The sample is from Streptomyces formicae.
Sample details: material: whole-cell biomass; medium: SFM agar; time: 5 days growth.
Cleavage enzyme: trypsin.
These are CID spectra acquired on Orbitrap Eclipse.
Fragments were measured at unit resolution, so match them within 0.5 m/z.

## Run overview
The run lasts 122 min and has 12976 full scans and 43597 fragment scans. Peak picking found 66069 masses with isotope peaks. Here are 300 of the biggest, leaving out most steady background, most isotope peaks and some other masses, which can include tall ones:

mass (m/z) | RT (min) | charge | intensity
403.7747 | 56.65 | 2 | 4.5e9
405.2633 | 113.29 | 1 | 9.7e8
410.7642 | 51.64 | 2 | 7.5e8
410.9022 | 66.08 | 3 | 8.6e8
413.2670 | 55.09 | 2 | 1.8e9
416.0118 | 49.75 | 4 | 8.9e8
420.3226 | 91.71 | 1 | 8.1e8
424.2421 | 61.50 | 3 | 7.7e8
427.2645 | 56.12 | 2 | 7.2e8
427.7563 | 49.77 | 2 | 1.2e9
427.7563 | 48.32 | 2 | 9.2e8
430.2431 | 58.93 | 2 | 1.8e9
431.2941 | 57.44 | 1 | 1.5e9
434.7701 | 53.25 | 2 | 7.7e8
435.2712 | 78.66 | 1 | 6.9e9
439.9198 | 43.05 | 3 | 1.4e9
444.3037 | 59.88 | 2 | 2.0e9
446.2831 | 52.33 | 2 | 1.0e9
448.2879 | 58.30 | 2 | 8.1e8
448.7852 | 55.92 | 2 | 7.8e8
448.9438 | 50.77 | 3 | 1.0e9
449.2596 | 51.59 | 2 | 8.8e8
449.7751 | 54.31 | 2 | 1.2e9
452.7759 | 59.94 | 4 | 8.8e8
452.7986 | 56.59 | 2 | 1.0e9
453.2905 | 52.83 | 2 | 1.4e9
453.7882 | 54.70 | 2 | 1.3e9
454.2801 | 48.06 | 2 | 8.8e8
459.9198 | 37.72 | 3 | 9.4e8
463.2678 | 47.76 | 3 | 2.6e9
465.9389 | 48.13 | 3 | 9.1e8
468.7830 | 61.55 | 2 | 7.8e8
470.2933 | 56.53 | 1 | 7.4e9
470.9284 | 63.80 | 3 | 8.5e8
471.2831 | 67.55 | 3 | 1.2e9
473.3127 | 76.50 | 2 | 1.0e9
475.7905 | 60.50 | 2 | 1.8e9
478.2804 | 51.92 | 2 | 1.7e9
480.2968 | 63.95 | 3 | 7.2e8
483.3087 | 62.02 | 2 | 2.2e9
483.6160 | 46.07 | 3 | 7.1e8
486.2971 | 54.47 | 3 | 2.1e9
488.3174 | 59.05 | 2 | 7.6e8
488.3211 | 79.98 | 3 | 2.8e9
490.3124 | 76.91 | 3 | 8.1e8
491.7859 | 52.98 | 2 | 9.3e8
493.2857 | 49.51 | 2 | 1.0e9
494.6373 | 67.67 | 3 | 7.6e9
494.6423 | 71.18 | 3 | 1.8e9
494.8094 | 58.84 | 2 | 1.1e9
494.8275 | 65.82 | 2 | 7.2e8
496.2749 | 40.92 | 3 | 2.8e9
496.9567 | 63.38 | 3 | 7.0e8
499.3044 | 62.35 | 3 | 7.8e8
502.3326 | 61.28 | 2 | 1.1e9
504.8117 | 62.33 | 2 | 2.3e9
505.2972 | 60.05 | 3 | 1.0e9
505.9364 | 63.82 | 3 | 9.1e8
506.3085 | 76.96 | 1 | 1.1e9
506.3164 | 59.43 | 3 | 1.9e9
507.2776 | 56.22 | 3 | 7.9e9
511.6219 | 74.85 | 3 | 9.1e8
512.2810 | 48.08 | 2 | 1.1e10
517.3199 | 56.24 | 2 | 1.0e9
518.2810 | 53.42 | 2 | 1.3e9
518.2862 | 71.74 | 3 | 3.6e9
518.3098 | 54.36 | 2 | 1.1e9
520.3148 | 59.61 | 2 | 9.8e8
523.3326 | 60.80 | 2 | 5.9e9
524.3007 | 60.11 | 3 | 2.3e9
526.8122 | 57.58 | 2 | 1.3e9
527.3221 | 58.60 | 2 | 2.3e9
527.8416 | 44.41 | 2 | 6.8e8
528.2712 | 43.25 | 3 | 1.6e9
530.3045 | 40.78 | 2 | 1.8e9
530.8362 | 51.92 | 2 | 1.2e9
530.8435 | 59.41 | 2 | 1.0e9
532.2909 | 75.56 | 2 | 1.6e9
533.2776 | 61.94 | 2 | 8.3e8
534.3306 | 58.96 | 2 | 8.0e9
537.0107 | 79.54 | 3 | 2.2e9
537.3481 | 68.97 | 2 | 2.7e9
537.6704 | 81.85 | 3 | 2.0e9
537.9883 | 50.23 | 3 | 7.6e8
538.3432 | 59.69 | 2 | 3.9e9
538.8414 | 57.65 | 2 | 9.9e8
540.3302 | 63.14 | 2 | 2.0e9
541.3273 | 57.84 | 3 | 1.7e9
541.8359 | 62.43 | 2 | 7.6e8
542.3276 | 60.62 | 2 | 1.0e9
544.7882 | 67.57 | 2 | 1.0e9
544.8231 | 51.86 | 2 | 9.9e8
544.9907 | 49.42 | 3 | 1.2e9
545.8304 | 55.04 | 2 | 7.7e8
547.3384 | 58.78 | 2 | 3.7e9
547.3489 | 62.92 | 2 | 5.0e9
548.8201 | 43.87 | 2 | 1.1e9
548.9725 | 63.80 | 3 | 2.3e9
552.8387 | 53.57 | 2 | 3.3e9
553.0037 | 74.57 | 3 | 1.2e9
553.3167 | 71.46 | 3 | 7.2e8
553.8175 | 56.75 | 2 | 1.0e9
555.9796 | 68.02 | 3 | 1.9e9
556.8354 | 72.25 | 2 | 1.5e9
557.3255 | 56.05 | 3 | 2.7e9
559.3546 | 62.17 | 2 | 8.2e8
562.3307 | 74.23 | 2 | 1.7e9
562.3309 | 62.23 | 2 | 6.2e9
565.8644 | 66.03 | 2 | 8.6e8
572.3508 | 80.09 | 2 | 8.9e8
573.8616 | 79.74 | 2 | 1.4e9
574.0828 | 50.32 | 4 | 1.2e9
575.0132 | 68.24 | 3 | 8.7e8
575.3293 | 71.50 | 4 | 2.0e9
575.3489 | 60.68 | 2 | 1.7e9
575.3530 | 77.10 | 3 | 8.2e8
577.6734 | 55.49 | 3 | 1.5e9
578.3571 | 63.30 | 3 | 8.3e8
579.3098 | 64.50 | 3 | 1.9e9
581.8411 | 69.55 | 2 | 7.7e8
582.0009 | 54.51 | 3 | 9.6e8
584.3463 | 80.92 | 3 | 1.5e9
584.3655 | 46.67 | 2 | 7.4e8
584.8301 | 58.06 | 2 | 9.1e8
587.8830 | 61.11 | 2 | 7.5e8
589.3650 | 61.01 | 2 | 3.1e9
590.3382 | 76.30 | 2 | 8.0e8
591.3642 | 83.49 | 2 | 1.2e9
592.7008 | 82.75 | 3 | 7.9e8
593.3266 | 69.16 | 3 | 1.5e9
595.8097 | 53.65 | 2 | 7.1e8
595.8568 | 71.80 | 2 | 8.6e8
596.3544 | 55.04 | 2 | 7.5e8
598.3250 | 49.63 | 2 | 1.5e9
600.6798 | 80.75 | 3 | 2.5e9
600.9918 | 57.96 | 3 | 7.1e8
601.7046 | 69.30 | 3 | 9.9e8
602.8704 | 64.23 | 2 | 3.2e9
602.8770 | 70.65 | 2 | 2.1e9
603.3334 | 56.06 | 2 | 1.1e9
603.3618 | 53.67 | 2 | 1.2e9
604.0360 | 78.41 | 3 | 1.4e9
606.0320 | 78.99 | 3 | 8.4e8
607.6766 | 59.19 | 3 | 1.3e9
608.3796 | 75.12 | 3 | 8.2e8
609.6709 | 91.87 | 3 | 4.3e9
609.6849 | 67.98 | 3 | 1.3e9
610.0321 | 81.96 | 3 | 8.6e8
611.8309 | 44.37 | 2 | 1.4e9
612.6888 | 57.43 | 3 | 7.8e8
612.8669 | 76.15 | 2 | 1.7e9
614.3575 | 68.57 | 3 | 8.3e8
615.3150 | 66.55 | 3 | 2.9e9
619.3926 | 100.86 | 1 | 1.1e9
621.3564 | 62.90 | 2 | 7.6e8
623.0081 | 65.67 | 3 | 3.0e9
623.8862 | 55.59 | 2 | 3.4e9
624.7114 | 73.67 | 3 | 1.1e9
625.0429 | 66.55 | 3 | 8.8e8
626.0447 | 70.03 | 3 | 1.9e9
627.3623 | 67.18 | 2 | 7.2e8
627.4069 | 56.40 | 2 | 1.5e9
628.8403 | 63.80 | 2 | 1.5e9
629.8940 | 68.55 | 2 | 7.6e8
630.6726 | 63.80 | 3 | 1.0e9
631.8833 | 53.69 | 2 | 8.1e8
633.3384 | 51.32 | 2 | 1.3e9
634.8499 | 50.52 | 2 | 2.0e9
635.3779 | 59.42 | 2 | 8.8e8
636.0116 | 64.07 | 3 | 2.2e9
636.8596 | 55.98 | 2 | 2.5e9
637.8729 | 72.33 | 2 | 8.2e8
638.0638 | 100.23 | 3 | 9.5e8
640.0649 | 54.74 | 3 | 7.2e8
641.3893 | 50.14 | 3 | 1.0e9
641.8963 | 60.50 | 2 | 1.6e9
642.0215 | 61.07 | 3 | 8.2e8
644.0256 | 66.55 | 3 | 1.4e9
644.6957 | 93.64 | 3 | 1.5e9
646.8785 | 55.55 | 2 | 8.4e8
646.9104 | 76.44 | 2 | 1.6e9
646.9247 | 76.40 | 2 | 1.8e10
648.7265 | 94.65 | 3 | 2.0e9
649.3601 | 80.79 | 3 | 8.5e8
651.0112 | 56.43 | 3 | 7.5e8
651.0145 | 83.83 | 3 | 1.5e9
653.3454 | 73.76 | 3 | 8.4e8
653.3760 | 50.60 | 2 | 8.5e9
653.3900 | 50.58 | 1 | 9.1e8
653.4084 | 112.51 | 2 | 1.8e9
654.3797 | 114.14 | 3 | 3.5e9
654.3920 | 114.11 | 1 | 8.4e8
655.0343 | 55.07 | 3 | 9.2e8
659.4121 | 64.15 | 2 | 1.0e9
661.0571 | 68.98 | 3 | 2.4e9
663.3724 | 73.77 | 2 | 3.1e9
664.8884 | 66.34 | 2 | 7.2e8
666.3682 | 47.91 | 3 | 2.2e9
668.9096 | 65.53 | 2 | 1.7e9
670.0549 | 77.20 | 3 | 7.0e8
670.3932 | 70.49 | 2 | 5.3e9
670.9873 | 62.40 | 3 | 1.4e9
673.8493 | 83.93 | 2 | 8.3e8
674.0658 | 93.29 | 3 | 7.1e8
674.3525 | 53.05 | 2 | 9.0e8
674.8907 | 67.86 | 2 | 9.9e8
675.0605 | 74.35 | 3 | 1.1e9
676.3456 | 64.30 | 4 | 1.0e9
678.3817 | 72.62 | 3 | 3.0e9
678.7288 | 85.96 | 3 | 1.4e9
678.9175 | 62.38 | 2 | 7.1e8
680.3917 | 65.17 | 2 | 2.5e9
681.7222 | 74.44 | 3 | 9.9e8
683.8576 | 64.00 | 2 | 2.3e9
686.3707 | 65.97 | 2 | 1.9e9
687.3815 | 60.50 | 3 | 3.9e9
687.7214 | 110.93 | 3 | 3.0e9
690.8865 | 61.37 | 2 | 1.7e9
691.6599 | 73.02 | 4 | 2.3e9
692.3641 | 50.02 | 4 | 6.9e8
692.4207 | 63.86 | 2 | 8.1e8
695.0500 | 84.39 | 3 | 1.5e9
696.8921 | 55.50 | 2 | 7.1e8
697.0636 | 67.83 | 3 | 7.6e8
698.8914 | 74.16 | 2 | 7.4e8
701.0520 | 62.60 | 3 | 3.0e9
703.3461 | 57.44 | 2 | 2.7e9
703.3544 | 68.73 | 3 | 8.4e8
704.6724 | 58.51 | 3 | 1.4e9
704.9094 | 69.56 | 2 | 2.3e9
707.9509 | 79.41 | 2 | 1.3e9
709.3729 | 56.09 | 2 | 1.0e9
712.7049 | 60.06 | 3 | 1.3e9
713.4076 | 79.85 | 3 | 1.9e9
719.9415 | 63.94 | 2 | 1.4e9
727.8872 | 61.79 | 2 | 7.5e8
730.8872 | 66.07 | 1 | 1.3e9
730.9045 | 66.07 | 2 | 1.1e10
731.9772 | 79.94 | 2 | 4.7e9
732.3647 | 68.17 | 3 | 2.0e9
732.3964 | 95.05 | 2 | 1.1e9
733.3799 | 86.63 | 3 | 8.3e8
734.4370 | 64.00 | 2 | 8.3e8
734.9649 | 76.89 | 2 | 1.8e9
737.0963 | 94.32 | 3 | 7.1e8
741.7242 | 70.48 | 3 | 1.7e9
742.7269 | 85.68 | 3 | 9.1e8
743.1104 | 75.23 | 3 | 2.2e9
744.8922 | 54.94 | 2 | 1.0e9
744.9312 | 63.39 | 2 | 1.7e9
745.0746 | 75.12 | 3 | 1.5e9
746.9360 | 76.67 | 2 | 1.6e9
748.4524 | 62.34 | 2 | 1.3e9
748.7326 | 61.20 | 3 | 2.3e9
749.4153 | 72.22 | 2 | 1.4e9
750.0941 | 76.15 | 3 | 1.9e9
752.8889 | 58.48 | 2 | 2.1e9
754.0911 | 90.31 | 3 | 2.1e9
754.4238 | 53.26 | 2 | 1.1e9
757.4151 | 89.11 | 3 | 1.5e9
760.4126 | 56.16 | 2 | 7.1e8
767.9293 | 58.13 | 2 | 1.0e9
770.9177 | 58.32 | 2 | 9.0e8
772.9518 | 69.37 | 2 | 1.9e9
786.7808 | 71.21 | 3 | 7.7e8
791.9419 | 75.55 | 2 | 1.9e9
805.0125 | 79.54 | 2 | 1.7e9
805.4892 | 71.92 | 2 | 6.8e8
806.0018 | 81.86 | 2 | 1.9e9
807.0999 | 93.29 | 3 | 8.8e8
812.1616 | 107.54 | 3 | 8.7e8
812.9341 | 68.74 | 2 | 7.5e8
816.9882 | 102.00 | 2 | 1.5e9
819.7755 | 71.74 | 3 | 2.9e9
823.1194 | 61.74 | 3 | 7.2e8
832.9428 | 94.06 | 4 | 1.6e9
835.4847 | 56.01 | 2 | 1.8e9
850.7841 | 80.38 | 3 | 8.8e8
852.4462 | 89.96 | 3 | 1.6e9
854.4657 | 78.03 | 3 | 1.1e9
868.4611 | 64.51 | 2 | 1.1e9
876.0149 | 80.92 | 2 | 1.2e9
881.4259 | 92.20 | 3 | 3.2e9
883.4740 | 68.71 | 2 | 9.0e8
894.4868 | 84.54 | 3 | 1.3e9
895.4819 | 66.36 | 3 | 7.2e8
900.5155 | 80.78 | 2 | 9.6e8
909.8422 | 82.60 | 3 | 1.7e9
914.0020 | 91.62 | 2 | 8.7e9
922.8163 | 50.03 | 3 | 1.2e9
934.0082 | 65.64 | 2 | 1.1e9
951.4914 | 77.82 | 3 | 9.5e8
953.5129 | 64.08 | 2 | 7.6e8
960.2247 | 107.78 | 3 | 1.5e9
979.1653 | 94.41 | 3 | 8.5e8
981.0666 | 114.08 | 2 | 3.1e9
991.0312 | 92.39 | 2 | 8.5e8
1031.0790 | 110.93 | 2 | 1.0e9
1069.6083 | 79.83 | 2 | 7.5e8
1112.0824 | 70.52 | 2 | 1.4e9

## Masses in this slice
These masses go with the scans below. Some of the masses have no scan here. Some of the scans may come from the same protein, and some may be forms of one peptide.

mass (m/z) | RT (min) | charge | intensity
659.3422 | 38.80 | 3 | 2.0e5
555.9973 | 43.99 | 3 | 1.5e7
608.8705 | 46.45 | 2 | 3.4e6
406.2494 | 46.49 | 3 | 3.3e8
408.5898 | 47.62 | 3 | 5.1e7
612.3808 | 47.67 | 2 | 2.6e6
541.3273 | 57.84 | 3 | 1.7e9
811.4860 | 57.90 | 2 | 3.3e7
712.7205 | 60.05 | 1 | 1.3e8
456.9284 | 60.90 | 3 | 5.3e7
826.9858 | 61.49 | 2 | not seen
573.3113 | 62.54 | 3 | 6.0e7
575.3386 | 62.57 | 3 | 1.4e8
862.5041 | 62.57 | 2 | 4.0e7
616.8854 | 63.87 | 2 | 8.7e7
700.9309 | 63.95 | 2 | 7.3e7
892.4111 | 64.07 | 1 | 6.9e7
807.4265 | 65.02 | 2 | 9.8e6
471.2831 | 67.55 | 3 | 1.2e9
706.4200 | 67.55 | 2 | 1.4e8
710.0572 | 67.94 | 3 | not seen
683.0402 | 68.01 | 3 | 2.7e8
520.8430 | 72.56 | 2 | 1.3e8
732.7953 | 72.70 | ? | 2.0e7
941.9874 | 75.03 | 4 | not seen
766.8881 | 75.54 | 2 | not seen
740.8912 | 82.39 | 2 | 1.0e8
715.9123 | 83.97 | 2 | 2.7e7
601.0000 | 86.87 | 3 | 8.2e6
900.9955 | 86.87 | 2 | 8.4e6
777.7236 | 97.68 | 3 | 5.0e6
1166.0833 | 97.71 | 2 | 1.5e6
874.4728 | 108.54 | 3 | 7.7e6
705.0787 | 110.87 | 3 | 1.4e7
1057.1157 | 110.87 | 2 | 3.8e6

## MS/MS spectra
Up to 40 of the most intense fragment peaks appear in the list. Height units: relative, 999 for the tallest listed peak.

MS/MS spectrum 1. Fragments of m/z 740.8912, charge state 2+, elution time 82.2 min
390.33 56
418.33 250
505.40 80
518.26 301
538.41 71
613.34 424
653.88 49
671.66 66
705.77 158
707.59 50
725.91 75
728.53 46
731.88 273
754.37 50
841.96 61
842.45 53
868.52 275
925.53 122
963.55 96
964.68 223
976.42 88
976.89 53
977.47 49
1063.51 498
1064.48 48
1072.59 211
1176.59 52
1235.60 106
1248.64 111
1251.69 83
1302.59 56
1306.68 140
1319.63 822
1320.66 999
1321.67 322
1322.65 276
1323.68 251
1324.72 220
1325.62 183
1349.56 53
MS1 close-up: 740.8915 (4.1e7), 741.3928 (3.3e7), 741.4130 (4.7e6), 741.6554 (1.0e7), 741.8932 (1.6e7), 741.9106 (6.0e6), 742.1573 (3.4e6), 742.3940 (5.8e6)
Fragment assignments: 390.33 [a1]; 418.33 [b1]; 505.40 [b2]; 538.41 [y4-18]; 613.34 [y5]; 731.88 [precursor-18^2]; 868.52 [b5]; 925.53 [b6]; 976.42 [y8]; 1063.51 [y9]; 1064.48 [y9 isotope]; 1072.59 [b7]; 1235.60 [b8]; 1306.68 [b9]
Peptide: (+304.21)-LSSFEGFYAR
How sure: 99%
From: Secreted protein (KY5_2276, A0A291Q781)

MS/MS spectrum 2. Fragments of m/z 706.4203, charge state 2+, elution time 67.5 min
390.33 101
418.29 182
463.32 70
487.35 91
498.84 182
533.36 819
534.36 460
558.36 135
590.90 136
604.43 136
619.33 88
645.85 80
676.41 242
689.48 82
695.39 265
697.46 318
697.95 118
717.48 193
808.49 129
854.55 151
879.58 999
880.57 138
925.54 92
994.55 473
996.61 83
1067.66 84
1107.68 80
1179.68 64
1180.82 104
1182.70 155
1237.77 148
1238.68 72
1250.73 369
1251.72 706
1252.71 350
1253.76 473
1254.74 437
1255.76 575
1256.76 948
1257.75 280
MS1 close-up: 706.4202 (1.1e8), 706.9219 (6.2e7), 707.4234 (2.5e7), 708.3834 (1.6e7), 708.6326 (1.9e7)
Fragment assignments: 390.33 [a1]; 418.29 [b1]; 463.32 [b6^2]; 487.35 [y5]; 498.84 [b7^2]; 533.36 [b2]; 558.36 [y6]; 590.90 [b9^2]; 604.43 [b3]; 689.48 [a4]; 695.39 [y7]; 697.46 [precursor-18^2]; 717.48 [b4]; 808.49 [y8]; 854.55 [b5]; 879.58 [y9]; 880.57 [y9 isotope]; 925.54 [b6]; 994.55 [y10]; 996.61 [b7]; 1067.66 [b8]; 1180.82 [b9]; 1237.77 [b10]; 1238.68 [b10 isotope]
Peptide: (+304.21)-LDALHAAALGR
How sure: 99%
From: chorismate mutase (KY5_7676, A0A291QMI0)

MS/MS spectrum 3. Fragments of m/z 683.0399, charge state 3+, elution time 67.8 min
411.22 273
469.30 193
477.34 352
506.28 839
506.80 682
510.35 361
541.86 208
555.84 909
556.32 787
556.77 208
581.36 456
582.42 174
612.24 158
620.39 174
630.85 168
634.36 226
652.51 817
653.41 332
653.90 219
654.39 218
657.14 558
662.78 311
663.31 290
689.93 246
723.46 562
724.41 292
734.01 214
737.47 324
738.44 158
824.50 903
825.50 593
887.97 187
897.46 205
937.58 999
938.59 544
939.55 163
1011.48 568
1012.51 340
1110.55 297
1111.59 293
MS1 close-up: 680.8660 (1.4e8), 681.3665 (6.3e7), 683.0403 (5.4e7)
Fragment assignments: 411.22 [y3]; 469.30 [y9^2]; 477.34 [b2]; 510.35 [y4]; 555.84 [b8^2]; 581.36 [y5]; 582.42 [y5 isotope]; 612.24 [b9^2]; 634.36 [y6-18]; 652.51 [y6]; 653.41 [y6 isotope]; 653.90 [b10-18^2]; 662.78 [b10^2]; 723.46 [y7]; 724.41 [y7 isotope]; 734.01 [b12^2]; 737.47 [b4 or y14^2]; 824.50 [y8]; 825.50 [y8 isotope]; 897.46 [b5]; 937.58 [y9]; 938.59 [y9 isotope]; 1011.48 [b7]; 1012.51 [b7 isotope]; 1110.55 [b8]
Peptide: (+304.21)-TAPYC(+57.02)GGVLTAAAVHVR
How sure: 99%
From: chorismate mutase (KY5_7676, A0A291QMI0)

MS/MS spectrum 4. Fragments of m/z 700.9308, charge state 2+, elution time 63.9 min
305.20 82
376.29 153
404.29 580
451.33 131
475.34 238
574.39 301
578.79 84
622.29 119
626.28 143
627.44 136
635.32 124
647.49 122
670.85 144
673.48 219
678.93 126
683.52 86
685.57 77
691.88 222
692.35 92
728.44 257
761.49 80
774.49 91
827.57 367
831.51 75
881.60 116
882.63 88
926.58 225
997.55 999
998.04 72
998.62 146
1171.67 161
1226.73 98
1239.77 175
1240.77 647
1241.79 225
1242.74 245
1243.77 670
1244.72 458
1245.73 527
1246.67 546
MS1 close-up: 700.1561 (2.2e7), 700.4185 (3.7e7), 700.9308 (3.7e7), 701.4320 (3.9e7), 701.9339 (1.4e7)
Fragment assignments: 376.29 [a1]; 404.29 [b1]; 475.34 [b2]; 574.39 [b3]; 673.48 [b4]; 691.88 [precursor-18^2]; 728.44 [y7]; 774.49 [b5]; 827.57 [y8]; 831.51 [b6]; 926.58 [y9]; 997.55 [y10]; 1226.73 [b10]
Peptide: (+304.21)-VAVVTGPNLAR
How sure: 99%
From: Glycerol-3-phosphate dehydrogenase [NAD(P)+] (gpsA, A0A291QH40)

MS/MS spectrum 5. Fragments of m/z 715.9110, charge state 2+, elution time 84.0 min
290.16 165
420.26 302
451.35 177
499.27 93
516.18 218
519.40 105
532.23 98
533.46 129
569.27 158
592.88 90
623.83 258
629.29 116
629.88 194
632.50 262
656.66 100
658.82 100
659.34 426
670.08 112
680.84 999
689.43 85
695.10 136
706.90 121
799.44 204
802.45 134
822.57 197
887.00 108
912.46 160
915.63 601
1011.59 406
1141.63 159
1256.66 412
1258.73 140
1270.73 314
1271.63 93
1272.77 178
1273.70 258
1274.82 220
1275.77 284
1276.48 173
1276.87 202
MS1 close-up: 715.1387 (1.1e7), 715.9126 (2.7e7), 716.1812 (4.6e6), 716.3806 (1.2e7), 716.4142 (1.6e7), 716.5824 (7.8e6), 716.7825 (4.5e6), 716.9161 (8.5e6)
Fragment assignments: 290.16 [y2]; 420.26 [b1]; 499.27 [y4-17]; 516.18 [y4]; 519.40 [b2]; 629.29 [y5]; 632.50 [b3]; 689.43 [b4]; 706.90 [precursor-18^2]; 799.44 [y7]; 802.45 [b5]; 912.46 [y8]; 915.63 [b6]; 1011.59 [y9]; 1141.63 [b8]; 1256.66 [b9]
Peptide: (+304.21)-DVLGLLPEDR
How sure: 99%
From: Redox-sensitive transcriptional activator SoxR (KY5_2537, A0A291Q7S7)

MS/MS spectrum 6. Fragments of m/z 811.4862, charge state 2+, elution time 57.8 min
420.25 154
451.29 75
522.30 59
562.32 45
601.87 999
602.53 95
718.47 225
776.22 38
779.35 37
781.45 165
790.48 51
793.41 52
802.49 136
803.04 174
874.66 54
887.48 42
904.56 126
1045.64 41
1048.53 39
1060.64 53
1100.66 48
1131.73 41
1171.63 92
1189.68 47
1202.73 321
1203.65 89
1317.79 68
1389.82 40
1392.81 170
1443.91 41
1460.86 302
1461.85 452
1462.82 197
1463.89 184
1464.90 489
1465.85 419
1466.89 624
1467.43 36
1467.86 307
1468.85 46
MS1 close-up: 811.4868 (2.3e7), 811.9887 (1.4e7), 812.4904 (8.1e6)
Fragment assignments: 420.25 [b1]; 451.29 [y1]; 522.30 [y2]; 562.32 [b3]; 601.87 [y8^2]; 718.47 [y4]; 802.49 [precursor-18^2]; 874.66 [y5]; 887.48 [b5-17]; 904.56 [b5]; 1060.64 [y6]; 1100.66 [b7]; 1131.73 [y7]; 1171.63 [b8]; 1202.73 [y8]; 1203.65 [y8 isotope]
Peptide: (+304.21)-DAAWRPVAK(+304.21)
How sure: 99%
From: Secreted subtilisin-like protease (KY5_1732, A0A291Q4P7)

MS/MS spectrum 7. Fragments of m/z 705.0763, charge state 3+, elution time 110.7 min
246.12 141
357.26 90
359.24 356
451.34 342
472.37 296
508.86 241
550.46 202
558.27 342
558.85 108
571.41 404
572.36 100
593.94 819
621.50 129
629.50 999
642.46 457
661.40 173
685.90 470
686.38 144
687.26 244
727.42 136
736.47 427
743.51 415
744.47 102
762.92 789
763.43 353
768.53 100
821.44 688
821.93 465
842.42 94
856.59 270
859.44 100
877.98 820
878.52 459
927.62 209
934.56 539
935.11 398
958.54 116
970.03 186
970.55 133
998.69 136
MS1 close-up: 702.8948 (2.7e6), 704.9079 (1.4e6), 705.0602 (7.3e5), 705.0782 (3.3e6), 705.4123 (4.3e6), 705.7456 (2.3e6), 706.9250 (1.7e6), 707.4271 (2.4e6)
Fragment assignments: 246.12 [y2]; 359.24 [y3]; 472.37 [y4]; 508.86 [b7^2]; 571.41 [y5]; 572.36 [y5 isotope]; 593.94 [b9^2]; 629.50 [b10^2]; 642.46 [y6]; 661.40 [b4]; 685.90 [b11^2]; 727.42 [y14^2 or b12-18^2]; 736.47 [b12^2]; 743.51 [y7]; 744.47 [y7 isotope]; 762.92 [b13-18^2]; 821.44 [b14^2]; 856.59 [y8]; 877.98 [b15^2]; 927.62 [y9]; 934.56 [b16^2]; 970.03 [b17^2]; 998.69 [y10]
Peptide: (+304.21)-GLADPEEVAAITAVLLAR
How sure: 99%
From: Acyl-CoA carboxylase subunit epsilon (KY5_5713, A0A291QGA8)

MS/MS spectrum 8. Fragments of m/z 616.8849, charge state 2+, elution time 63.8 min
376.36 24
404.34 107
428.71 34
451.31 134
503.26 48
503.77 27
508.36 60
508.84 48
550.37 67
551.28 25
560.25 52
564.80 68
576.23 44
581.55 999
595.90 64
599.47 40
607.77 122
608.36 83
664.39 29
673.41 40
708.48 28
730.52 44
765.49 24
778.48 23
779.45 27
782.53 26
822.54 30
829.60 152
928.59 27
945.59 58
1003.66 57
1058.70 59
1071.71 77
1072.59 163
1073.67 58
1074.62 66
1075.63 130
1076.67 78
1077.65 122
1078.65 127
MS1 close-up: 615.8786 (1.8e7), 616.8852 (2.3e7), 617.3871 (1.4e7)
Fragment assignments: 376.36 [a1]; 404.34 [b1]; 503.26 [b2]; 607.77 [precursor-18^2]; 730.52 [y7]; 829.60 [y8]; 928.59 [b7-17]; 945.59 [b7]; 1058.70 [b8]
Peptide: (+304.21)-VVGINSAIR
How sure: 99%
From: Putative protease (KY5_5256, A0A291QFL8)

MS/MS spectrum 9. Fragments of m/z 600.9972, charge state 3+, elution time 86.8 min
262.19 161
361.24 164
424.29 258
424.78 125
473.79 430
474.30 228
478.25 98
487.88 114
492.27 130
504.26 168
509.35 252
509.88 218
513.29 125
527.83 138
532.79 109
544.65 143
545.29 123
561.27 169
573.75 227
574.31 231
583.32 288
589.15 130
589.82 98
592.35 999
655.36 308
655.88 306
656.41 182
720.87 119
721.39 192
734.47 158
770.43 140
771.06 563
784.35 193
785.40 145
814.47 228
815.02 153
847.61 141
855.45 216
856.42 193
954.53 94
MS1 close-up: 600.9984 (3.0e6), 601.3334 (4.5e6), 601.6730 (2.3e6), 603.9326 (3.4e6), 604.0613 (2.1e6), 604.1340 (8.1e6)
Fragment assignments: 262.19 [y2]; 361.24 [y3]; 473.79 [b6^2]; 492.27 [y4]; 509.35 [b7^2]; 655.36 [y5]; 721.39 [b10^2]; 734.47 [b4]; 770.43 [b11^2]; 784.35 [y6]; 847.61 [b5]; 855.45 [y7]; 954.53 [y8]
Peptide: (+304.21)-LTSQIVAEYMVSR
How sure: 99%
From: Uncharacterized protein (KY5_3638c, A0A291QAX4)

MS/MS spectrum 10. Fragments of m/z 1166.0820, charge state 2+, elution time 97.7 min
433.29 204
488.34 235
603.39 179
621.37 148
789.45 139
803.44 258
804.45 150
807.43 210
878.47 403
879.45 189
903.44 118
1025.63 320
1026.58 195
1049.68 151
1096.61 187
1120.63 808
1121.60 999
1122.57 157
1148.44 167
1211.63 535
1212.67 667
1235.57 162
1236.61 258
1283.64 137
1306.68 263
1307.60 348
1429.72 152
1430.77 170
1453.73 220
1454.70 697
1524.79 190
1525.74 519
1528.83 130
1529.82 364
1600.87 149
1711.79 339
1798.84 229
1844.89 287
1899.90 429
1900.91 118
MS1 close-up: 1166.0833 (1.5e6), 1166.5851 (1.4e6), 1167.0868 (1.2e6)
Fragment assignments: 433.29 [b1]; 488.34 [y4]; 603.39 [y5 or b3-18]; 621.37 [b3]; 789.45 [b4-18]; 803.44 [y7]; 804.45 [y7 isotope]; 807.43 [b4]; 878.47 [b5]; 879.45 [b5 isotope]; 1025.63 [b6]; 1026.58 [b6 isotope]; 1049.68 [y9]; 1096.61 [b7]; 1120.63 [y10]; 1211.63 [b8]; 1235.57 [y11]; 1306.68 [y12]; 1429.72 [b10]; 1430.77 [b10 isotope]; 1453.73 [y13]; 1524.79 [y14]; 1528.83 [b11]
Peptide: (+304.21)-QTSWAFADAFVAEDEALR
How sure: 99%
From: O-methyltransferase (KY5_5252c, A0A291QEP1)

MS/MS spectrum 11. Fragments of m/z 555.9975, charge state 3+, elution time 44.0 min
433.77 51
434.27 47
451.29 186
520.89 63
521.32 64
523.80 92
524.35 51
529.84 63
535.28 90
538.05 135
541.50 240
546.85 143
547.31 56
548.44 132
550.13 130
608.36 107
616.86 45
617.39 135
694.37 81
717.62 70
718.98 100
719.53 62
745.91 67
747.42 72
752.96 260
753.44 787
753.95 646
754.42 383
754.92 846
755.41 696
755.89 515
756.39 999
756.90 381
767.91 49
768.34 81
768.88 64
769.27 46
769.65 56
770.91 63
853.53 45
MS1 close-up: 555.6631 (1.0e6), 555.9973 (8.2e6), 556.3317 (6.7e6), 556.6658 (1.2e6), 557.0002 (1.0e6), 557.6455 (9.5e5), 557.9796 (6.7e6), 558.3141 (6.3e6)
Fragment assignments: 433.77 [y6^2]; 451.29 [y1 or b5^2]; 550.13 [precursor-18^3]; 616.86 [y9^2]; 694.37 [y4]
Peptide: (+304.21)-ERPITAGGEK(+304.21)
How sure: 90%
From: Putative protease (KY5_5256, A0A291QFL8)

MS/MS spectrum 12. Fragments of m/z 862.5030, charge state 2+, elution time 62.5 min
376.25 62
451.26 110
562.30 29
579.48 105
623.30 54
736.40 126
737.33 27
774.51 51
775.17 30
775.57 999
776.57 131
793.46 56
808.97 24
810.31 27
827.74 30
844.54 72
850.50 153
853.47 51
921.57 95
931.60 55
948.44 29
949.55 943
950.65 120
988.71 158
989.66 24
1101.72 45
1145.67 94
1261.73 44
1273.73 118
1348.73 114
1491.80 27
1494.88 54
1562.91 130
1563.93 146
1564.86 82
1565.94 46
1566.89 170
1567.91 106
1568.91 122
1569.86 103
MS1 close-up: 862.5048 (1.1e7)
Fragment assignments: 376.25 [b1]; 451.26 [y1]; 562.30 [y2-17]; 579.48 [y2]; 623.30 [b3]; 736.40 [b4]; 737.33 [b4 isotope]; 775.57 [y4]; 776.57 [y4 isotope]; 793.46 [b5]; 850.50 [b6]; 853.47 [precursor-18^2]; 921.57 [a7]; 949.55 [b7]; 950.65 [b7 isotope]; 988.71 [y7]; 989.66 [y7 isotope]; 1101.72 [y8]; 1145.67 [b9]; 1261.73 [y9]; 1273.73 [b10]; 1348.73 [y10]
Peptide: (+304.21)-ASC(+57.02)LGGVPVQK(+304.21)
How sure: 99%
From: Secreted subtilisin-like protease (KY5_1732, A0A291Q4P7)

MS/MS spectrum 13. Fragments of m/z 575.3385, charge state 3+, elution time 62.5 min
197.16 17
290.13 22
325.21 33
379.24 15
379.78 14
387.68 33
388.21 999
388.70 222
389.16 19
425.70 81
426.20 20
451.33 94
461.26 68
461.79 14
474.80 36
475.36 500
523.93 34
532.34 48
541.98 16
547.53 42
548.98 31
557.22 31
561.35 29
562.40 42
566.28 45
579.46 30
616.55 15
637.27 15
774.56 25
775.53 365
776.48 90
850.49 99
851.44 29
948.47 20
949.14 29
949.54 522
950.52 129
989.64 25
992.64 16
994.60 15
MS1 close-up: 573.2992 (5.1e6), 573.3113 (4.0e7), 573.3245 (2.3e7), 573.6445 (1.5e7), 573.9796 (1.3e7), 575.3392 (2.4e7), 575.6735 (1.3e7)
The same neutral mass as scan 12, in a different charge state and at about the same time. Shared peaks include that scan's b6, b7, y1, y2 and y4.
Fragment assignments: 290.13 [y2^2]; 388.21 [b5-18^2 or y4^2]; 425.70 [b6^2]; 451.33 [y1]; 475.36 [b7^2]; 523.93 [b8^2]; 561.35 [y2-18]; 562.40 [y2-17]; 579.46 [y2]; 775.53 [y4]; 776.48 [y4 isotope]; 850.49 [b6]; 851.44 [b6 isotope]; 949.54 [b7]; 950.52 [b7 isotope]
Peptide: (+304.21)-ASC(+57.02)LGGVPVQK(+304.21)
How sure: 85%
From: Secreted subtilisin-like protease (KY5_1732, A0A291Q4P7)

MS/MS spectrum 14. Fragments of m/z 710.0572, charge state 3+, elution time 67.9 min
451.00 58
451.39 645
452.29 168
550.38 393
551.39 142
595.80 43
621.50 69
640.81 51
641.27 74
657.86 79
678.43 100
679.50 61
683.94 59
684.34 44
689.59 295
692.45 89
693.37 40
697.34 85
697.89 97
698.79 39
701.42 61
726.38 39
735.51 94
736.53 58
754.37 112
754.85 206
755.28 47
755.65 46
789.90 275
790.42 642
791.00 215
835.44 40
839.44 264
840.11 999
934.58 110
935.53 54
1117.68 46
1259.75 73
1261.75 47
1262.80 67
Fragment assignments: 451.39 [y1]; 452.29 [y1 isotope]; 550.38 [y2]; 551.39 [y2 isotope]; 640.81 [b9^2]; 678.43 [y4]; 697.34 [b10^2 or y11^2]; 735.51 [y5]; 754.37 [y12^2 or b12^2]; 789.90 [b13^2]; 835.44 [b5]; 839.44 [b14^2]; 934.58 [b6]; 935.53 [b6 isotope]
Peptide: (+304.21)-TNTDVVGC(+57.02)ELGGAVK(+304.21)
How sure: 99%
From: Glycerol-3-phosphate dehydrogenase [NAD(P)+] (gpsA, A0A291QH40)

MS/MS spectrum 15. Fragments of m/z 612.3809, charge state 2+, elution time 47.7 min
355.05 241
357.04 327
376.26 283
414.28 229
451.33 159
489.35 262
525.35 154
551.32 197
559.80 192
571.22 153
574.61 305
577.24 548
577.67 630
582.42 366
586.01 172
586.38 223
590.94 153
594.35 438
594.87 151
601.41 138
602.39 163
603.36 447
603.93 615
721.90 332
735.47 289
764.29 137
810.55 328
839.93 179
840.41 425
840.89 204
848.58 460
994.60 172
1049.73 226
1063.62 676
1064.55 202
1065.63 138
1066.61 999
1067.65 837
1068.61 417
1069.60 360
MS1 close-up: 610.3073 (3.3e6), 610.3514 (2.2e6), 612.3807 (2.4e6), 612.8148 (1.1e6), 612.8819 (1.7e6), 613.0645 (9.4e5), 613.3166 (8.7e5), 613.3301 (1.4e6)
Fragment assignments: 376.26 [b1]; 414.28 [y4]; 489.35 [b2]; 525.35 [b8^2]; 551.32 [y5]; 602.39 [b3]; 603.36 [precursor-18^2]; 735.47 [y7]; 810.55 [b5]; 848.58 [y8]; 1049.73 [b8]
Peptide: (+304.21)-AILAHPAAR
How sure: 99%
From: asparagine synthase (glutamine-hydrolyzing) (KY5_0589c, A0A291Q285)

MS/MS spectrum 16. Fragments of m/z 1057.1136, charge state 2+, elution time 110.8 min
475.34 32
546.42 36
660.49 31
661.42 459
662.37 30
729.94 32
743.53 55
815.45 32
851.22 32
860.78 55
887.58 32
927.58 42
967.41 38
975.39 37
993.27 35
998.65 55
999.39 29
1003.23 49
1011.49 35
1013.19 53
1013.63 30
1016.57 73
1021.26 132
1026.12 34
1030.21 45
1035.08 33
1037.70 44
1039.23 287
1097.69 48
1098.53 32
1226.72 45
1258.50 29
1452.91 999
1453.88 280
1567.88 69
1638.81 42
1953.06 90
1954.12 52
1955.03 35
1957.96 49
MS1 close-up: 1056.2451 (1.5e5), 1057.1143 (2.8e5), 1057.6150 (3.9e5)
Same neutral mass as scan 7, at another charge and at about the same time. Shared peaks include that scan's b4, y7, y9 and y10.
Fragment assignments: 475.34 [b2]; 546.42 [b3]; 661.42 [b4]; 662.37 [b4 isotope]; 743.53 [y7]; 887.58 [b6]; 927.58 [y9]; 998.65 [y10]; 1016.57 [b7]; 1226.72 [y12]; 1452.91 [y14]; 1453.88 [y14 isotope]; 1567.88 [y15]; 1638.81 [y16]
Peptide: (+304.21)-GLADPEEVAAITAVLLAR
How sure: 90%
From: Acyl-CoA carboxylase subunit epsilon (KY5_5713, A0A291QGA8)

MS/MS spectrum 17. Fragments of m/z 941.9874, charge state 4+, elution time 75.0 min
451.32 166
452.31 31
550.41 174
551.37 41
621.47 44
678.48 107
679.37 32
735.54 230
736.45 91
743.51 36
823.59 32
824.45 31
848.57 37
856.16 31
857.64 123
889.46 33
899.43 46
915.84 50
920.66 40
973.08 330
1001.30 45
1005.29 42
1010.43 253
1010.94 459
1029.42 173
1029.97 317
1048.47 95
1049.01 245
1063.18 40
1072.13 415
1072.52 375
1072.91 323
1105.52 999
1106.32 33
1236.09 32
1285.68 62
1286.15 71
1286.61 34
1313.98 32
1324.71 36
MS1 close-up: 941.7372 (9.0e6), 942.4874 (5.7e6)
Fragment assignments: 451.32 [y1]; 452.31 [y1 isotope]; 550.41 [y2]; 551.37 [y2 isotope]; 621.47 [y3]; 678.48 [y4]; 679.37 [y4 isotope]; 735.54 [y5]; 736.45 [y5 isotope]; 848.57 [y6]; 1029.42 [b24^3]; 1048.47 [b25^3]; 1072.13 [b26^3]
Peptide: (+304.21)-LQTAC(+57.02)HTPYFRPYTNTDVVGC(+57.02)ELGGAVK(+304.21) selected as M+2
How sure: 55%
Lower-ranked matches: (+304.21)-LQTAC(+57.02)HTPYFRPYTN(+0.98)TDVVGC(+57.02)ELGGAVK(+304.21) selected as M+1 [25%]; (+304.21)-LQ(+0.98)TAC(+57.02)HTPYFRPYTNTDVVGC(+57.02)ELGGAVK(+304.21) selected as M+1 [5%]
Deamidation and a 13C precursor both add about 1 Da.
From: Glycerol-3-phosphate dehydrogenase [NAD(P)+] (gpsA, A0A291QH40)

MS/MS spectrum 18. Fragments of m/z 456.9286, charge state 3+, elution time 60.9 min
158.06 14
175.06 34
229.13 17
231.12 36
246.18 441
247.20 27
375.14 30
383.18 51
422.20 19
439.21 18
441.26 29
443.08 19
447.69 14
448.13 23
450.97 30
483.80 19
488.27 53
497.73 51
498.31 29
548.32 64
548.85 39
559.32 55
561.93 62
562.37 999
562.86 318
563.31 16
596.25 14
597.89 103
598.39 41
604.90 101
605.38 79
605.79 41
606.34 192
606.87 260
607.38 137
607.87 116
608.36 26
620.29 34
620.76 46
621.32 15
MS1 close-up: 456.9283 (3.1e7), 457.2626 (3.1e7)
Fragment assignments: 175.06 [y1]; 231.12 [b1^2]; 246.18 [y2]; 375.14 [y3]; 441.26 [b4^2]; 488.27 [y4]; 497.73 [b5^2]; 559.32 [y5]; 562.37 [b6^2]; 597.89 [b7^2]; 606.34 [b2-18]
Peptide: (+304.21)-RYWALEAR
How sure: 99%
From: asparagine synthase (glutamine-hydrolyzing) (KY5_0589c, A0A291Q285)

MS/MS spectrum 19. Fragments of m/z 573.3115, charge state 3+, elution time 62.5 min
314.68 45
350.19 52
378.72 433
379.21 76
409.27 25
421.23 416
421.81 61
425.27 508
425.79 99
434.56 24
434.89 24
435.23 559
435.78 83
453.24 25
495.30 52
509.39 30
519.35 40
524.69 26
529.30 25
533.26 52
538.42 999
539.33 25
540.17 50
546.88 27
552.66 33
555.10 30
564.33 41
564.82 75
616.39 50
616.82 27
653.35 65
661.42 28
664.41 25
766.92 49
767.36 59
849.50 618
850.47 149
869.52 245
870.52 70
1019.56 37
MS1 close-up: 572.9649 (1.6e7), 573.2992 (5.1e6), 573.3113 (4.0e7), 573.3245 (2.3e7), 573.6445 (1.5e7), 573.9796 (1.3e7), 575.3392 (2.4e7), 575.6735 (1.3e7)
Fragment assignments: 378.72 [b5^2]; 425.27 [y7^2]; 435.23 [b6^2]; 453.24 [y3]; 495.30 [b2-18]; 533.26 [b8^2]; 540.17 [y4]; 653.35 [y5]; 849.50 [y7]; 850.47 [y7 isotope]; 869.52 [b6]; 870.52 [b6 isotope]; 1019.56 [y9]
Peptide: (+304.21)-AHDAGIPVISYDR
How sure: 99%
From: L-arabinose-binding periplasmic protein AraF (KY5_6804c, A0A291QJR7)

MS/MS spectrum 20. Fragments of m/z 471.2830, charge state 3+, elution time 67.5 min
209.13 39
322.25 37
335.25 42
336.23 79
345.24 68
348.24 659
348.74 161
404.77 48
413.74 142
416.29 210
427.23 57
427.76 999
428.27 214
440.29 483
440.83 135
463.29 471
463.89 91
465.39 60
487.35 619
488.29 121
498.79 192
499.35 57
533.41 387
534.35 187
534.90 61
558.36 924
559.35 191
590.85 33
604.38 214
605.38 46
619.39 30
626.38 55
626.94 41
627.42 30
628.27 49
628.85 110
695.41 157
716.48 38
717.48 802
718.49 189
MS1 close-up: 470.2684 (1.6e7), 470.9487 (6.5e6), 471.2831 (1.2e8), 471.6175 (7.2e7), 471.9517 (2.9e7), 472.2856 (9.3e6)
The same neutral mass as scan 2, at another charge and at about the same time. Shared peaks include scan 2's b3, b4, b6^2, b7^2, b9^2, y5, y6 and y7.
Fragment assignments: 345.24 [y3]; 348.24 [y7^2]; 404.77 [y8^2]; 416.29 [y4]; 427.76 [b5^2]; 440.29 [y9^2]; 463.29 [b6^2]; 487.35 [y5]; 488.29 [y5 isotope]; 498.79 [b7^2]; 533.41 [b2]; 558.36 [y6]; 559.35 [y6 isotope]; 590.85 [b9^2]; 604.38 [b3]; 605.38 [b3 isotope]; 619.39 [b10^2]; 695.41 [y7]; 717.48 [b4]; 718.49 [b4 isotope]
Peptide: (+304.21)-LDALHAAALGR
How sure: 99%
From: chorismate mutase (KY5_7676, A0A291QMI0)

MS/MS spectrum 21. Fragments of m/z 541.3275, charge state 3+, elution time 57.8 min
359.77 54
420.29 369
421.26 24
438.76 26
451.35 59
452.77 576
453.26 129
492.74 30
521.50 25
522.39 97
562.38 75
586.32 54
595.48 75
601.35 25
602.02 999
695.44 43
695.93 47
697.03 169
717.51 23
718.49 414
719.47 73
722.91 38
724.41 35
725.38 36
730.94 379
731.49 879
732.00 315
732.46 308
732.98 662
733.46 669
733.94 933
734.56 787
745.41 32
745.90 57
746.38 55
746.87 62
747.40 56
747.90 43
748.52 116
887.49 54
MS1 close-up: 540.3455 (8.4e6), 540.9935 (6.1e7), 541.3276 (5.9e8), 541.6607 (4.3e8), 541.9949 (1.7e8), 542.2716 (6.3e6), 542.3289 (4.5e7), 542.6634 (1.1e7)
The same neutral mass as scan 6, in a different charge state and at about the same time. The peaks in common include that scan's b1, b3, y1, y2, y4 and y8^2.
Fragment assignments: 359.77 [y4^2]; 420.29 [b1]; 421.26 [b1 isotope]; 451.35 [y1]; 452.77 [b5^2]; 522.39 [y2]; 562.38 [b3]; 586.32 [b8^2]; 602.02 [y8^2]; 718.49 [y4]; 719.47 [y4 isotope]; 748.52 [b4]; 887.49 [b5-17]
Peptide: (+304.21)-DAAWRPVAK(+304.21)
How sure: 99%
From: Secreted subtilisin-like protease (KY5_1732, A0A291Q4P7)

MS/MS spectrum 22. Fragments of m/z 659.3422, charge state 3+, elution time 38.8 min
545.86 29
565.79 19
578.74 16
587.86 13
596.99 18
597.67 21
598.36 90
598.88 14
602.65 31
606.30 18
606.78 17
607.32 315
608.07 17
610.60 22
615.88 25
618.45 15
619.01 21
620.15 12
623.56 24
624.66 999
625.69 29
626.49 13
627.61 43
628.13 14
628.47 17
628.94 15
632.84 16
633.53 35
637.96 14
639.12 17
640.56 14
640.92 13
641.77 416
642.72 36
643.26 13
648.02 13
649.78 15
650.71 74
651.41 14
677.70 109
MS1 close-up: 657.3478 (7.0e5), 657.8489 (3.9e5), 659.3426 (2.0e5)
Fragment assignments: no assignments
Peptide: none found

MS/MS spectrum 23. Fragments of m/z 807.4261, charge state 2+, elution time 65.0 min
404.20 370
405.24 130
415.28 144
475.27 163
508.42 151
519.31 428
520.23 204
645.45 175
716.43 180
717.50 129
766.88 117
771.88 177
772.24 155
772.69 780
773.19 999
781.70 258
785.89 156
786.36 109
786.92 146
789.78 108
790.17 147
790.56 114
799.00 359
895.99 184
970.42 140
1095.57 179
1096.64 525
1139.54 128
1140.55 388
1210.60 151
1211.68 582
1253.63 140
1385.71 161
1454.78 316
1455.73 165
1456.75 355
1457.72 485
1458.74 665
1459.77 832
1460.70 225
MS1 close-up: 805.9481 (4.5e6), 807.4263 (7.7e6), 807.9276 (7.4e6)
Fragment assignments: 404.20 [y4]; 405.24 [y4 isotope]; 475.27 [b2]; 519.31 [y5]; 645.45 [b4]; 716.43 [b5]; 1095.57 [b8]; 1139.54 [y11]; 1210.60 [b9]; 1253.63 [a10]
Peptide: (+304.21)-GIGLATYDDATGR
How sure: 90%
From: 3-carboxymuconate cyclase (KY5_7795c, A0A291QMX2)

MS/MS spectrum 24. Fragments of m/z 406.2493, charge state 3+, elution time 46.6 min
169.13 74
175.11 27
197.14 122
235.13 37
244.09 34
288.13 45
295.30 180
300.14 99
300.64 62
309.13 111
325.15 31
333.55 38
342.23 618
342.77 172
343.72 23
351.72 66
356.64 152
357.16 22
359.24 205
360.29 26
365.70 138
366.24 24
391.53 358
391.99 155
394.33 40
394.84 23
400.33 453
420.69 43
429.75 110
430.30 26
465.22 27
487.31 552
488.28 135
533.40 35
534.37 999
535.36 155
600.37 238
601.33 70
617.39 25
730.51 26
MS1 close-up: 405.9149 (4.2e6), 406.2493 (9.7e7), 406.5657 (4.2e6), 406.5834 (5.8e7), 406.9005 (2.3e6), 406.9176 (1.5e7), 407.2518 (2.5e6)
Fragment assignments: 175.11 [y1]; 244.09 [y4^2]; 288.13 [y2]; 300.64 [y5^2]; 309.13 [b3^2]; 356.64 [b4-18^2]; 365.70 [b4^2]; 400.33 [precursor-18^3]; 465.22 [b6^2]; 487.31 [y4]; 488.28 [y4 isotope]; 600.37 [y5]; 601.33 [y5 isotope]; 617.39 [b3]; 730.51 [b4]
Peptide: (+304.21)-QPSLAQLR
How sure: 95%
From: Probable hydrogen peroxide-inducible genes activator (J4032_05565, A0ABY3WHX2)

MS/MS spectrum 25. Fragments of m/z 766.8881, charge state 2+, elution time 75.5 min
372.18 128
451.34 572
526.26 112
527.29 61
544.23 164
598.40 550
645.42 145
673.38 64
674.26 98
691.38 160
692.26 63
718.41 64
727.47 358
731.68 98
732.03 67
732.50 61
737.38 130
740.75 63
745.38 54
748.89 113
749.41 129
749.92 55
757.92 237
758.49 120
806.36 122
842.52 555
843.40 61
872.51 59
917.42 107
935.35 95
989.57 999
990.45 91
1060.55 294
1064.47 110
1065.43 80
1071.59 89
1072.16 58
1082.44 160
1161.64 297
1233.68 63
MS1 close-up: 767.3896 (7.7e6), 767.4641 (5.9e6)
Fragment assignments: no assignments
Peptide: none found

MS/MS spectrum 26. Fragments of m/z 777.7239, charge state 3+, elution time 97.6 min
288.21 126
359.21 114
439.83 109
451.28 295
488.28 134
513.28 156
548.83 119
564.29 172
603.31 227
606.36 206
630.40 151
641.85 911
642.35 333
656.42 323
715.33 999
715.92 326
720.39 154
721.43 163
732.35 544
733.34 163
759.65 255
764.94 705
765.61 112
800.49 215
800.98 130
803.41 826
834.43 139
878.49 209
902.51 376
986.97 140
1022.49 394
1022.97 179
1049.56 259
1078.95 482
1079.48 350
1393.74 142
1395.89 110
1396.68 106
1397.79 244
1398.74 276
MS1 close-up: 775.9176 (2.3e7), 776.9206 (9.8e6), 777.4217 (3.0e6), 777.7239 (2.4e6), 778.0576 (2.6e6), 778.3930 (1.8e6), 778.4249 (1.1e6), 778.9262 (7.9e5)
Same neutral mass as scan 10, at another charge and at about the same time. Recurring here: scan 10's b5, y4, y7 and y9.
Fragment assignments: 288.21 [y2]; 359.21 [y3]; 439.83 [b5^2]; 488.28 [y4]; 513.28 [b6^2]; 548.83 [b7^2]; 603.31 [y5]; 606.36 [b8^2]; 641.85 [b9^2]; 715.33 [b10^2]; 732.35 [y6]; 733.34 [y6 isotope]; 764.94 [b11^2]; 800.49 [b12^2]; 803.41 [y7]; 878.49 [b5]; 902.51 [y8]; 986.97 [b15^2]; 1022.49 [b16^2]; 1049.56 [y9]; 1078.95 [b17^2]
Peptide: (+304.21)-QTSWAFADAFVAEDEALR
How sure: 99%
From: O-methyltransferase (KY5_5252c, A0A291QEP1)

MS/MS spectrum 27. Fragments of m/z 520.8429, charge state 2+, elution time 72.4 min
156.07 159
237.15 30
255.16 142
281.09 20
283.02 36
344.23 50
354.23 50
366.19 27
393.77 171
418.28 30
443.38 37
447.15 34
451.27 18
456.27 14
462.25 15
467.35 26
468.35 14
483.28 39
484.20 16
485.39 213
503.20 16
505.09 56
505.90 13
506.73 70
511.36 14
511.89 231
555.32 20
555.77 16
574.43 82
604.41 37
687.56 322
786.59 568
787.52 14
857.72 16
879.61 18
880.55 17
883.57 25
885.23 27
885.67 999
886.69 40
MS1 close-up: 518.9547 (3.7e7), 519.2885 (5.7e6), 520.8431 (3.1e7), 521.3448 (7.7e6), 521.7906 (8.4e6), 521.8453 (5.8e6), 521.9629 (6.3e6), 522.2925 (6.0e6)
Fragment assignments: 156.07 [y1]; 237.15 [y2-18]; 255.16 [y2]; 354.23 [y3]; 418.28 [b1]; 467.35 [y4]; 511.89 [precursor-18^2]; 574.43 [b3]; 687.56 [b4]; 786.59 [b5]; 787.52 [b5 isotope]; 885.67 [b6]; 886.69 [b6 isotope]
Peptide: (+304.21)-IGVIVVH
How sure: 99%
From: Secreted subtilisin-like protease (KY5_1732, A0A291Q4P7)

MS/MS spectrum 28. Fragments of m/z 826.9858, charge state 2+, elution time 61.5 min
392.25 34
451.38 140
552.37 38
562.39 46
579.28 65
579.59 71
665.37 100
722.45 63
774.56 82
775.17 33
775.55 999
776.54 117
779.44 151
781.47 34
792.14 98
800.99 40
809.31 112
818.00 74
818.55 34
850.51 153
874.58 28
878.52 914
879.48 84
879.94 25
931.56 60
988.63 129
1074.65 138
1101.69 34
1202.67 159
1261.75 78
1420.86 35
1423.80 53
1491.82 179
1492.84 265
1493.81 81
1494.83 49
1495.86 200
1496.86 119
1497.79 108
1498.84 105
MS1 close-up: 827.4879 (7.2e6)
Compared with scan 12, the neutral mass is about 71.03 Da lighter. Shared peaks include scan 12's y1, y2, y4, y7, y8 and y9. Moved by the same mass: scan 12's b3 to 552.37 (b2 here), b4 to 665.37 (b3 here), b5 to 722.45 (b4 here), b6 to 779.44 (b5 here), b7 to 878.52 (b6 here).
Fragment assignments: 392.25 [b1]; 451.38 [y1]; 552.37 [b2]; 562.39 [y2-17]; 579.59 [y2]; 665.37 [b3]; 722.45 [b4]; 775.55 [y4]; 776.54 [y4 isotope]; 779.44 [b5]; 818.00 [precursor-18^2]; 850.51 [a6]; 874.58 [y5]; 878.52 [b6]; 879.48 [b6 isotope]; 931.56 [y6]; 988.63 [y7]; 1074.65 [b8]; 1101.69 [y8]; 1202.67 [b9]; 1261.75 [y9]
Peptide: (+304.21)-SC(+57.02)LGGVPVQK(+304.21)
How sure: 99%
From: Secreted subtilisin-like protease (KY5_1732, A0A291Q4P7)

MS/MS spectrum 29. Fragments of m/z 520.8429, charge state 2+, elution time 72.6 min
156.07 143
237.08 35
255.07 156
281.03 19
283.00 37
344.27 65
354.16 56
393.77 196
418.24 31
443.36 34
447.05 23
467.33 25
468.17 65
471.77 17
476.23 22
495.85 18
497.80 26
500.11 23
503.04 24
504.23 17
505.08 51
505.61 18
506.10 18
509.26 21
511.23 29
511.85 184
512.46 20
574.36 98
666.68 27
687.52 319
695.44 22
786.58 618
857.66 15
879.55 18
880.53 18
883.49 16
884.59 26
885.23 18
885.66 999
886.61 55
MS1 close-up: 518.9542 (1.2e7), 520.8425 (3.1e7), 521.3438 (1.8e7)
The same precursor as scan 27 and at about the same time. Recurring here: that scan's b3, b4, b5, b6, y1, y2, y3 and y4.
Fragment assignments: 156.07 [y1]; 237.08 [y2-18]; 255.07 [y2]; 354.16 [y3]; 418.24 [b1]; 467.33 [y4]; 511.85 [precursor-18^2]; 574.36 [b3]; 687.52 [b4]; 786.58 [b5]; 885.66 [b6]; 886.61 [b6 isotope]
Peptide: (+304.21)-IGVIVVH
How sure: 99%
From: Secreted subtilisin-like protease (KY5_1732, A0A291Q4P7)

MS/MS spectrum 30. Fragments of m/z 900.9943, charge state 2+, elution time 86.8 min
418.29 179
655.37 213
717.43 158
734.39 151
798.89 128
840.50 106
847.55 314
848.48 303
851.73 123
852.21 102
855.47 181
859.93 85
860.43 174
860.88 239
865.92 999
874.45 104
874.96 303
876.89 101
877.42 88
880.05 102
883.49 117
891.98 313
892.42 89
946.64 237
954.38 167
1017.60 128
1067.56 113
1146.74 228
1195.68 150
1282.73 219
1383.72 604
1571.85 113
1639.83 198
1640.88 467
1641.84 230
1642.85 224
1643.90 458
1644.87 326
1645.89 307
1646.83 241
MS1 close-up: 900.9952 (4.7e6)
The same neutral mass as scan 9, at another charge and at about the same time. The peaks in common include that scan's b4, b5, y5, y7 and y8.
Fragment assignments: 418.29 [b1]; 655.37 [y5]; 717.43 [b4-17]; 734.39 [b4]; 847.55 [b5]; 855.47 [y7]; 891.98 [precursor-18^2]; 946.64 [b6]; 954.38 [y8]; 1017.60 [b7]; 1067.56 [y9]; 1146.74 [b8]; 1195.68 [y10]; 1282.73 [y11]; 1383.72 [y12]
Peptide: (+304.21)-LTSQIVAEYMVSR
How sure: 99%
From: Uncharacterized protein (KY5_3638c, A0A291QAX4)

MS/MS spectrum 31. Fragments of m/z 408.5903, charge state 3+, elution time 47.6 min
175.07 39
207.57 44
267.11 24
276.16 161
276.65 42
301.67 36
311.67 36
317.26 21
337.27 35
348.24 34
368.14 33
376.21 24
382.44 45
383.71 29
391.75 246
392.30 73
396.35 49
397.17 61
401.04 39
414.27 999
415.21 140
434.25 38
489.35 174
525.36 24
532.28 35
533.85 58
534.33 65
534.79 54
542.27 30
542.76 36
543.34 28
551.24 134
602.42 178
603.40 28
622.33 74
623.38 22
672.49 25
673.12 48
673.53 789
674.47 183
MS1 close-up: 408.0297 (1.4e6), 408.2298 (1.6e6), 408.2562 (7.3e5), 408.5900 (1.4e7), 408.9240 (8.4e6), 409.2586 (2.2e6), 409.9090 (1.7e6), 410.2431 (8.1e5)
Same neutral mass as scan 15, at another charge and at about the same time. The peaks in common include that scan's b1, b2, b3, b8^2, y4 and y5.
Fragment assignments: 175.07 [y1]; 207.57 [y4^2]; 276.16 [y5^2]; 311.67 [y6^2]; 317.26 [y3]; 337.27 [b4^2]; 348.24 [a1]; 376.21 [b1]; 414.27 [y4]; 415.21 [y4 isotope]; 489.35 [b2]; 525.36 [b8^2]; 551.24 [y5]; 602.42 [b3]; 603.40 [b3 isotope]; 622.33 [y6]; 623.38 [y6 isotope]; 673.53 [b4]; 674.47 [b4 isotope]
Peptide: (+304.21)-AILAHPAAR
How sure: 99%
From: asparagine synthase (glutamine-hydrolyzing) (KY5_0589c, A0A291Q285)

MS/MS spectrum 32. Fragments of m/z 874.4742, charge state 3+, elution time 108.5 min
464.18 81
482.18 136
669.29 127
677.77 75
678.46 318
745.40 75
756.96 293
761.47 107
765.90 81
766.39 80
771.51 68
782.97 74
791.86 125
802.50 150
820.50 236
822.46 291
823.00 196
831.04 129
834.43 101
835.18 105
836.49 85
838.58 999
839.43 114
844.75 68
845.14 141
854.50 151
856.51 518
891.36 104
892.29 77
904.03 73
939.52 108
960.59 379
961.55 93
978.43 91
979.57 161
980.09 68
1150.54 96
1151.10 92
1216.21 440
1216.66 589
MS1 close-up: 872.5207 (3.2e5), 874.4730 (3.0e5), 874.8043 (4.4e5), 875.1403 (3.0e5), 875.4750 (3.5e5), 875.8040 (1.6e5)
Fragment assignments: 756.96 [b11-18^2]; 765.90 [b11^2]; 822.46 [b12^2]; 834.43 [y9]; 891.36 [y10]; 892.29 [y10 isotope]; 960.59 [b6]; 961.55 [b6 isotope]; 978.43 [y11]; 979.57 [b16^2]; 1216.21 [b21^2]
Peptide: (+304.21)-QLISDVPLC(+57.02)SLLSGGLDSSAITA
How sure: 60%
From: asparagine synthase (glutamine-hydrolyzing) (KY5_0589c, A0A291Q285), if the peptide is right

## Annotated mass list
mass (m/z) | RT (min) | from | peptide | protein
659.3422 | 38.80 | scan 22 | unknown | -
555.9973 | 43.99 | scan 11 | (+304.21)-ERPITAGGEK(+304.21) | Putative protease (A0A291QFL8)
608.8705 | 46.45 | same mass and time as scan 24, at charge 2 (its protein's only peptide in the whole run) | (+304.21)-QPSLAQLR | Probable hydrogen peroxide-inducible genes activator (A0ABY3WHX2) (rests on one peptide)
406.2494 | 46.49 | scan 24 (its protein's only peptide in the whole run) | (+304.21)-QPSLAQLR | Probable hydrogen peroxide-inducible genes activator (A0ABY3WHX2) (rests on one peptide)
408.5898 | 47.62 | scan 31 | (+304.21)-AILAHPAAR | asparagine synthase (glutamine-hydrolyzing) (A0A291Q285)
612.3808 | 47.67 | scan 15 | (+304.21)-AILAHPAAR | asparagine synthase (glutamine-hydrolyzing) (A0A291Q285)
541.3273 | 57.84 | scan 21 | (+304.21)-DAAWRPVAK(+304.21) | Secreted subtilisin-like protease (A0A291Q4P7)
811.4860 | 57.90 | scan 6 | (+304.21)-DAAWRPVAK(+304.21) | Secreted subtilisin-like protease (A0A291Q4P7)
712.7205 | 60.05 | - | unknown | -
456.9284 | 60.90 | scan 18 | (+304.21)-RYWALEAR | asparagine synthase (glutamine-hydrolyzing) (A0A291Q285)
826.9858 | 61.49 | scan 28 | (+304.21)-SC(+57.02)LGGVPVQK(+304.21) | Secreted subtilisin-like protease (A0A291Q4P7)
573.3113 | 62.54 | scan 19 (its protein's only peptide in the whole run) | (+304.21)-AHDAGIPVISYDR | L-arabinose-binding periplasmic protein AraF (A0A291QJR7) (rests on one peptide)
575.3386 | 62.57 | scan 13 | (+304.21)-ASC(+57.02)LGGVPVQK(+304.21) | Secreted subtilisin-like protease (A0A291Q4P7)
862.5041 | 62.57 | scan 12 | (+304.21)-ASC(+57.02)LGGVPVQK(+304.21) | Secreted subtilisin-like protease (A0A291Q4P7)
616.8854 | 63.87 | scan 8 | (+304.21)-VVGINSAIR | Putative protease (A0A291QFL8)
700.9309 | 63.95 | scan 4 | (+304.21)-VAVVTGPNLAR | gpsA
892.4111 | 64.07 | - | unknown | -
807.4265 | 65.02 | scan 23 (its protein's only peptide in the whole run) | (+304.21)-GIGLATYDDATGR | 3-carboxymuconate cyclase (A0A291QMX2) (rests on one peptide)
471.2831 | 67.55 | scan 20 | (+304.21)-LDALHAAALGR | chorismate mutase (A0A291QMI0)
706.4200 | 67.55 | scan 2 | (+304.21)-LDALHAAALGR | chorismate mutase (A0A291QMI0)
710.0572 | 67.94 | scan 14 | (+304.21)-TNTDVVGC(+57.02)ELGGAVK(+304.21) | gpsA
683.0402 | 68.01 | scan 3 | (+304.21)-TAPYC(+57.02)GGVLTAAAVHVR | chorismate mutase (A0A291QMI0)
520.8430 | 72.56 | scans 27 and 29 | (+304.21)-IGVIVVH | Secreted subtilisin-like protease (A0A291Q4P7)
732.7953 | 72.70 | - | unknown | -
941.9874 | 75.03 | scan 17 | (+304.21)-LQTAC(+57.02)HTPYFRPYTNTDVVGC(+57.02)ELGGAVK(+304.21) selected as M+2 (uncertain) | gpsA
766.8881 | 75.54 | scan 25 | unknown | -
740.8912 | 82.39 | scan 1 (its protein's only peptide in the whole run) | (+304.21)-LSSFEGFYAR | Secreted protein (A0A291Q781) (rests on one peptide)
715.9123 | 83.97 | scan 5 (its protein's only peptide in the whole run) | (+304.21)-DVLGLLPEDR | Redox-sensitive transcriptional activator SoxR (A0A291Q7S7) (rests on one peptide)
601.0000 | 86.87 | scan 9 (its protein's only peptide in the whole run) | (+304.21)-LTSQIVAEYMVSR | Uncharacterized protein (A0A291QAX4) (rests on one peptide)
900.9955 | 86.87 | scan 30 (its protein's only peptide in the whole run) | (+304.21)-LTSQIVAEYMVSR | Uncharacterized protein (A0A291QAX4) (rests on one peptide)
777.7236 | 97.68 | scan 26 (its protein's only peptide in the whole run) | (+304.21)-QTSWAFADAFVAEDEALR | O-methyltransferase (A0A291QEP1) (rests on one peptide)
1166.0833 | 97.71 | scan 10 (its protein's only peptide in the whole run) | (+304.21)-QTSWAFADAFVAEDEALR | O-methyltransferase (A0A291QEP1) (rests on one peptide)
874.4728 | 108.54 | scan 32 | (+304.21)-QLISDVPLC(+57.02)SLLSGGLDSSAITA (uncertain) | asparagine synthase (glutamine-hydrolyzing) (A0A291Q285), if the peptide is right
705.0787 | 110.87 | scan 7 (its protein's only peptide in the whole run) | (+304.21)-GLADPEEVAAITAVLLAR | Acyl-CoA carboxylase subunit epsilon (A0A291QGA8) (rests on one peptide)
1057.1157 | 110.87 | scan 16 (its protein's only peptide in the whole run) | (+304.21)-GLADPEEVAAITAVLLAR | Acyl-CoA carboxylase subunit epsilon (A0A291QGA8) (rests on one peptide)

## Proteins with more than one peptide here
- Scans 2, 3 and 20: 2 peptides of chorismate mutase (KY5_7676, A0A291QMI0). These scans cover residues 170-186 and 191-201 of its 215 residues.
- Scans 4, 14 and 17: 3 peptides of Glycerol-3-phosphate dehydrogenase [NAD(P)+] (gpsA, A0A291QH40). These scans cover residues 140-150 and 173-200 of its 342 residues.
- Scans 6, 12, 13, 21, 27, 28 and 29: 4 peptides of Secreted subtilisin-like protease (KY5_1732, A0A291Q4P7). These scans cover residues 94-100 and 211-230 of its 520 residues.
- Scans 8 and 11: 2 peptides of Putative protease (KY5_5256, A0A291QFL8). These scans cover residues 391-400 and 434-442 of its 580 residues.
- Scans 15, 18 and 31: 2 peptides of asparagine synthase (glutamine-hydrolyzing) (KY5_0589c, A0A291Q285). These scans cover residues 167-175 and 221-228 of its 612 residues. Scan 32 may belong here too.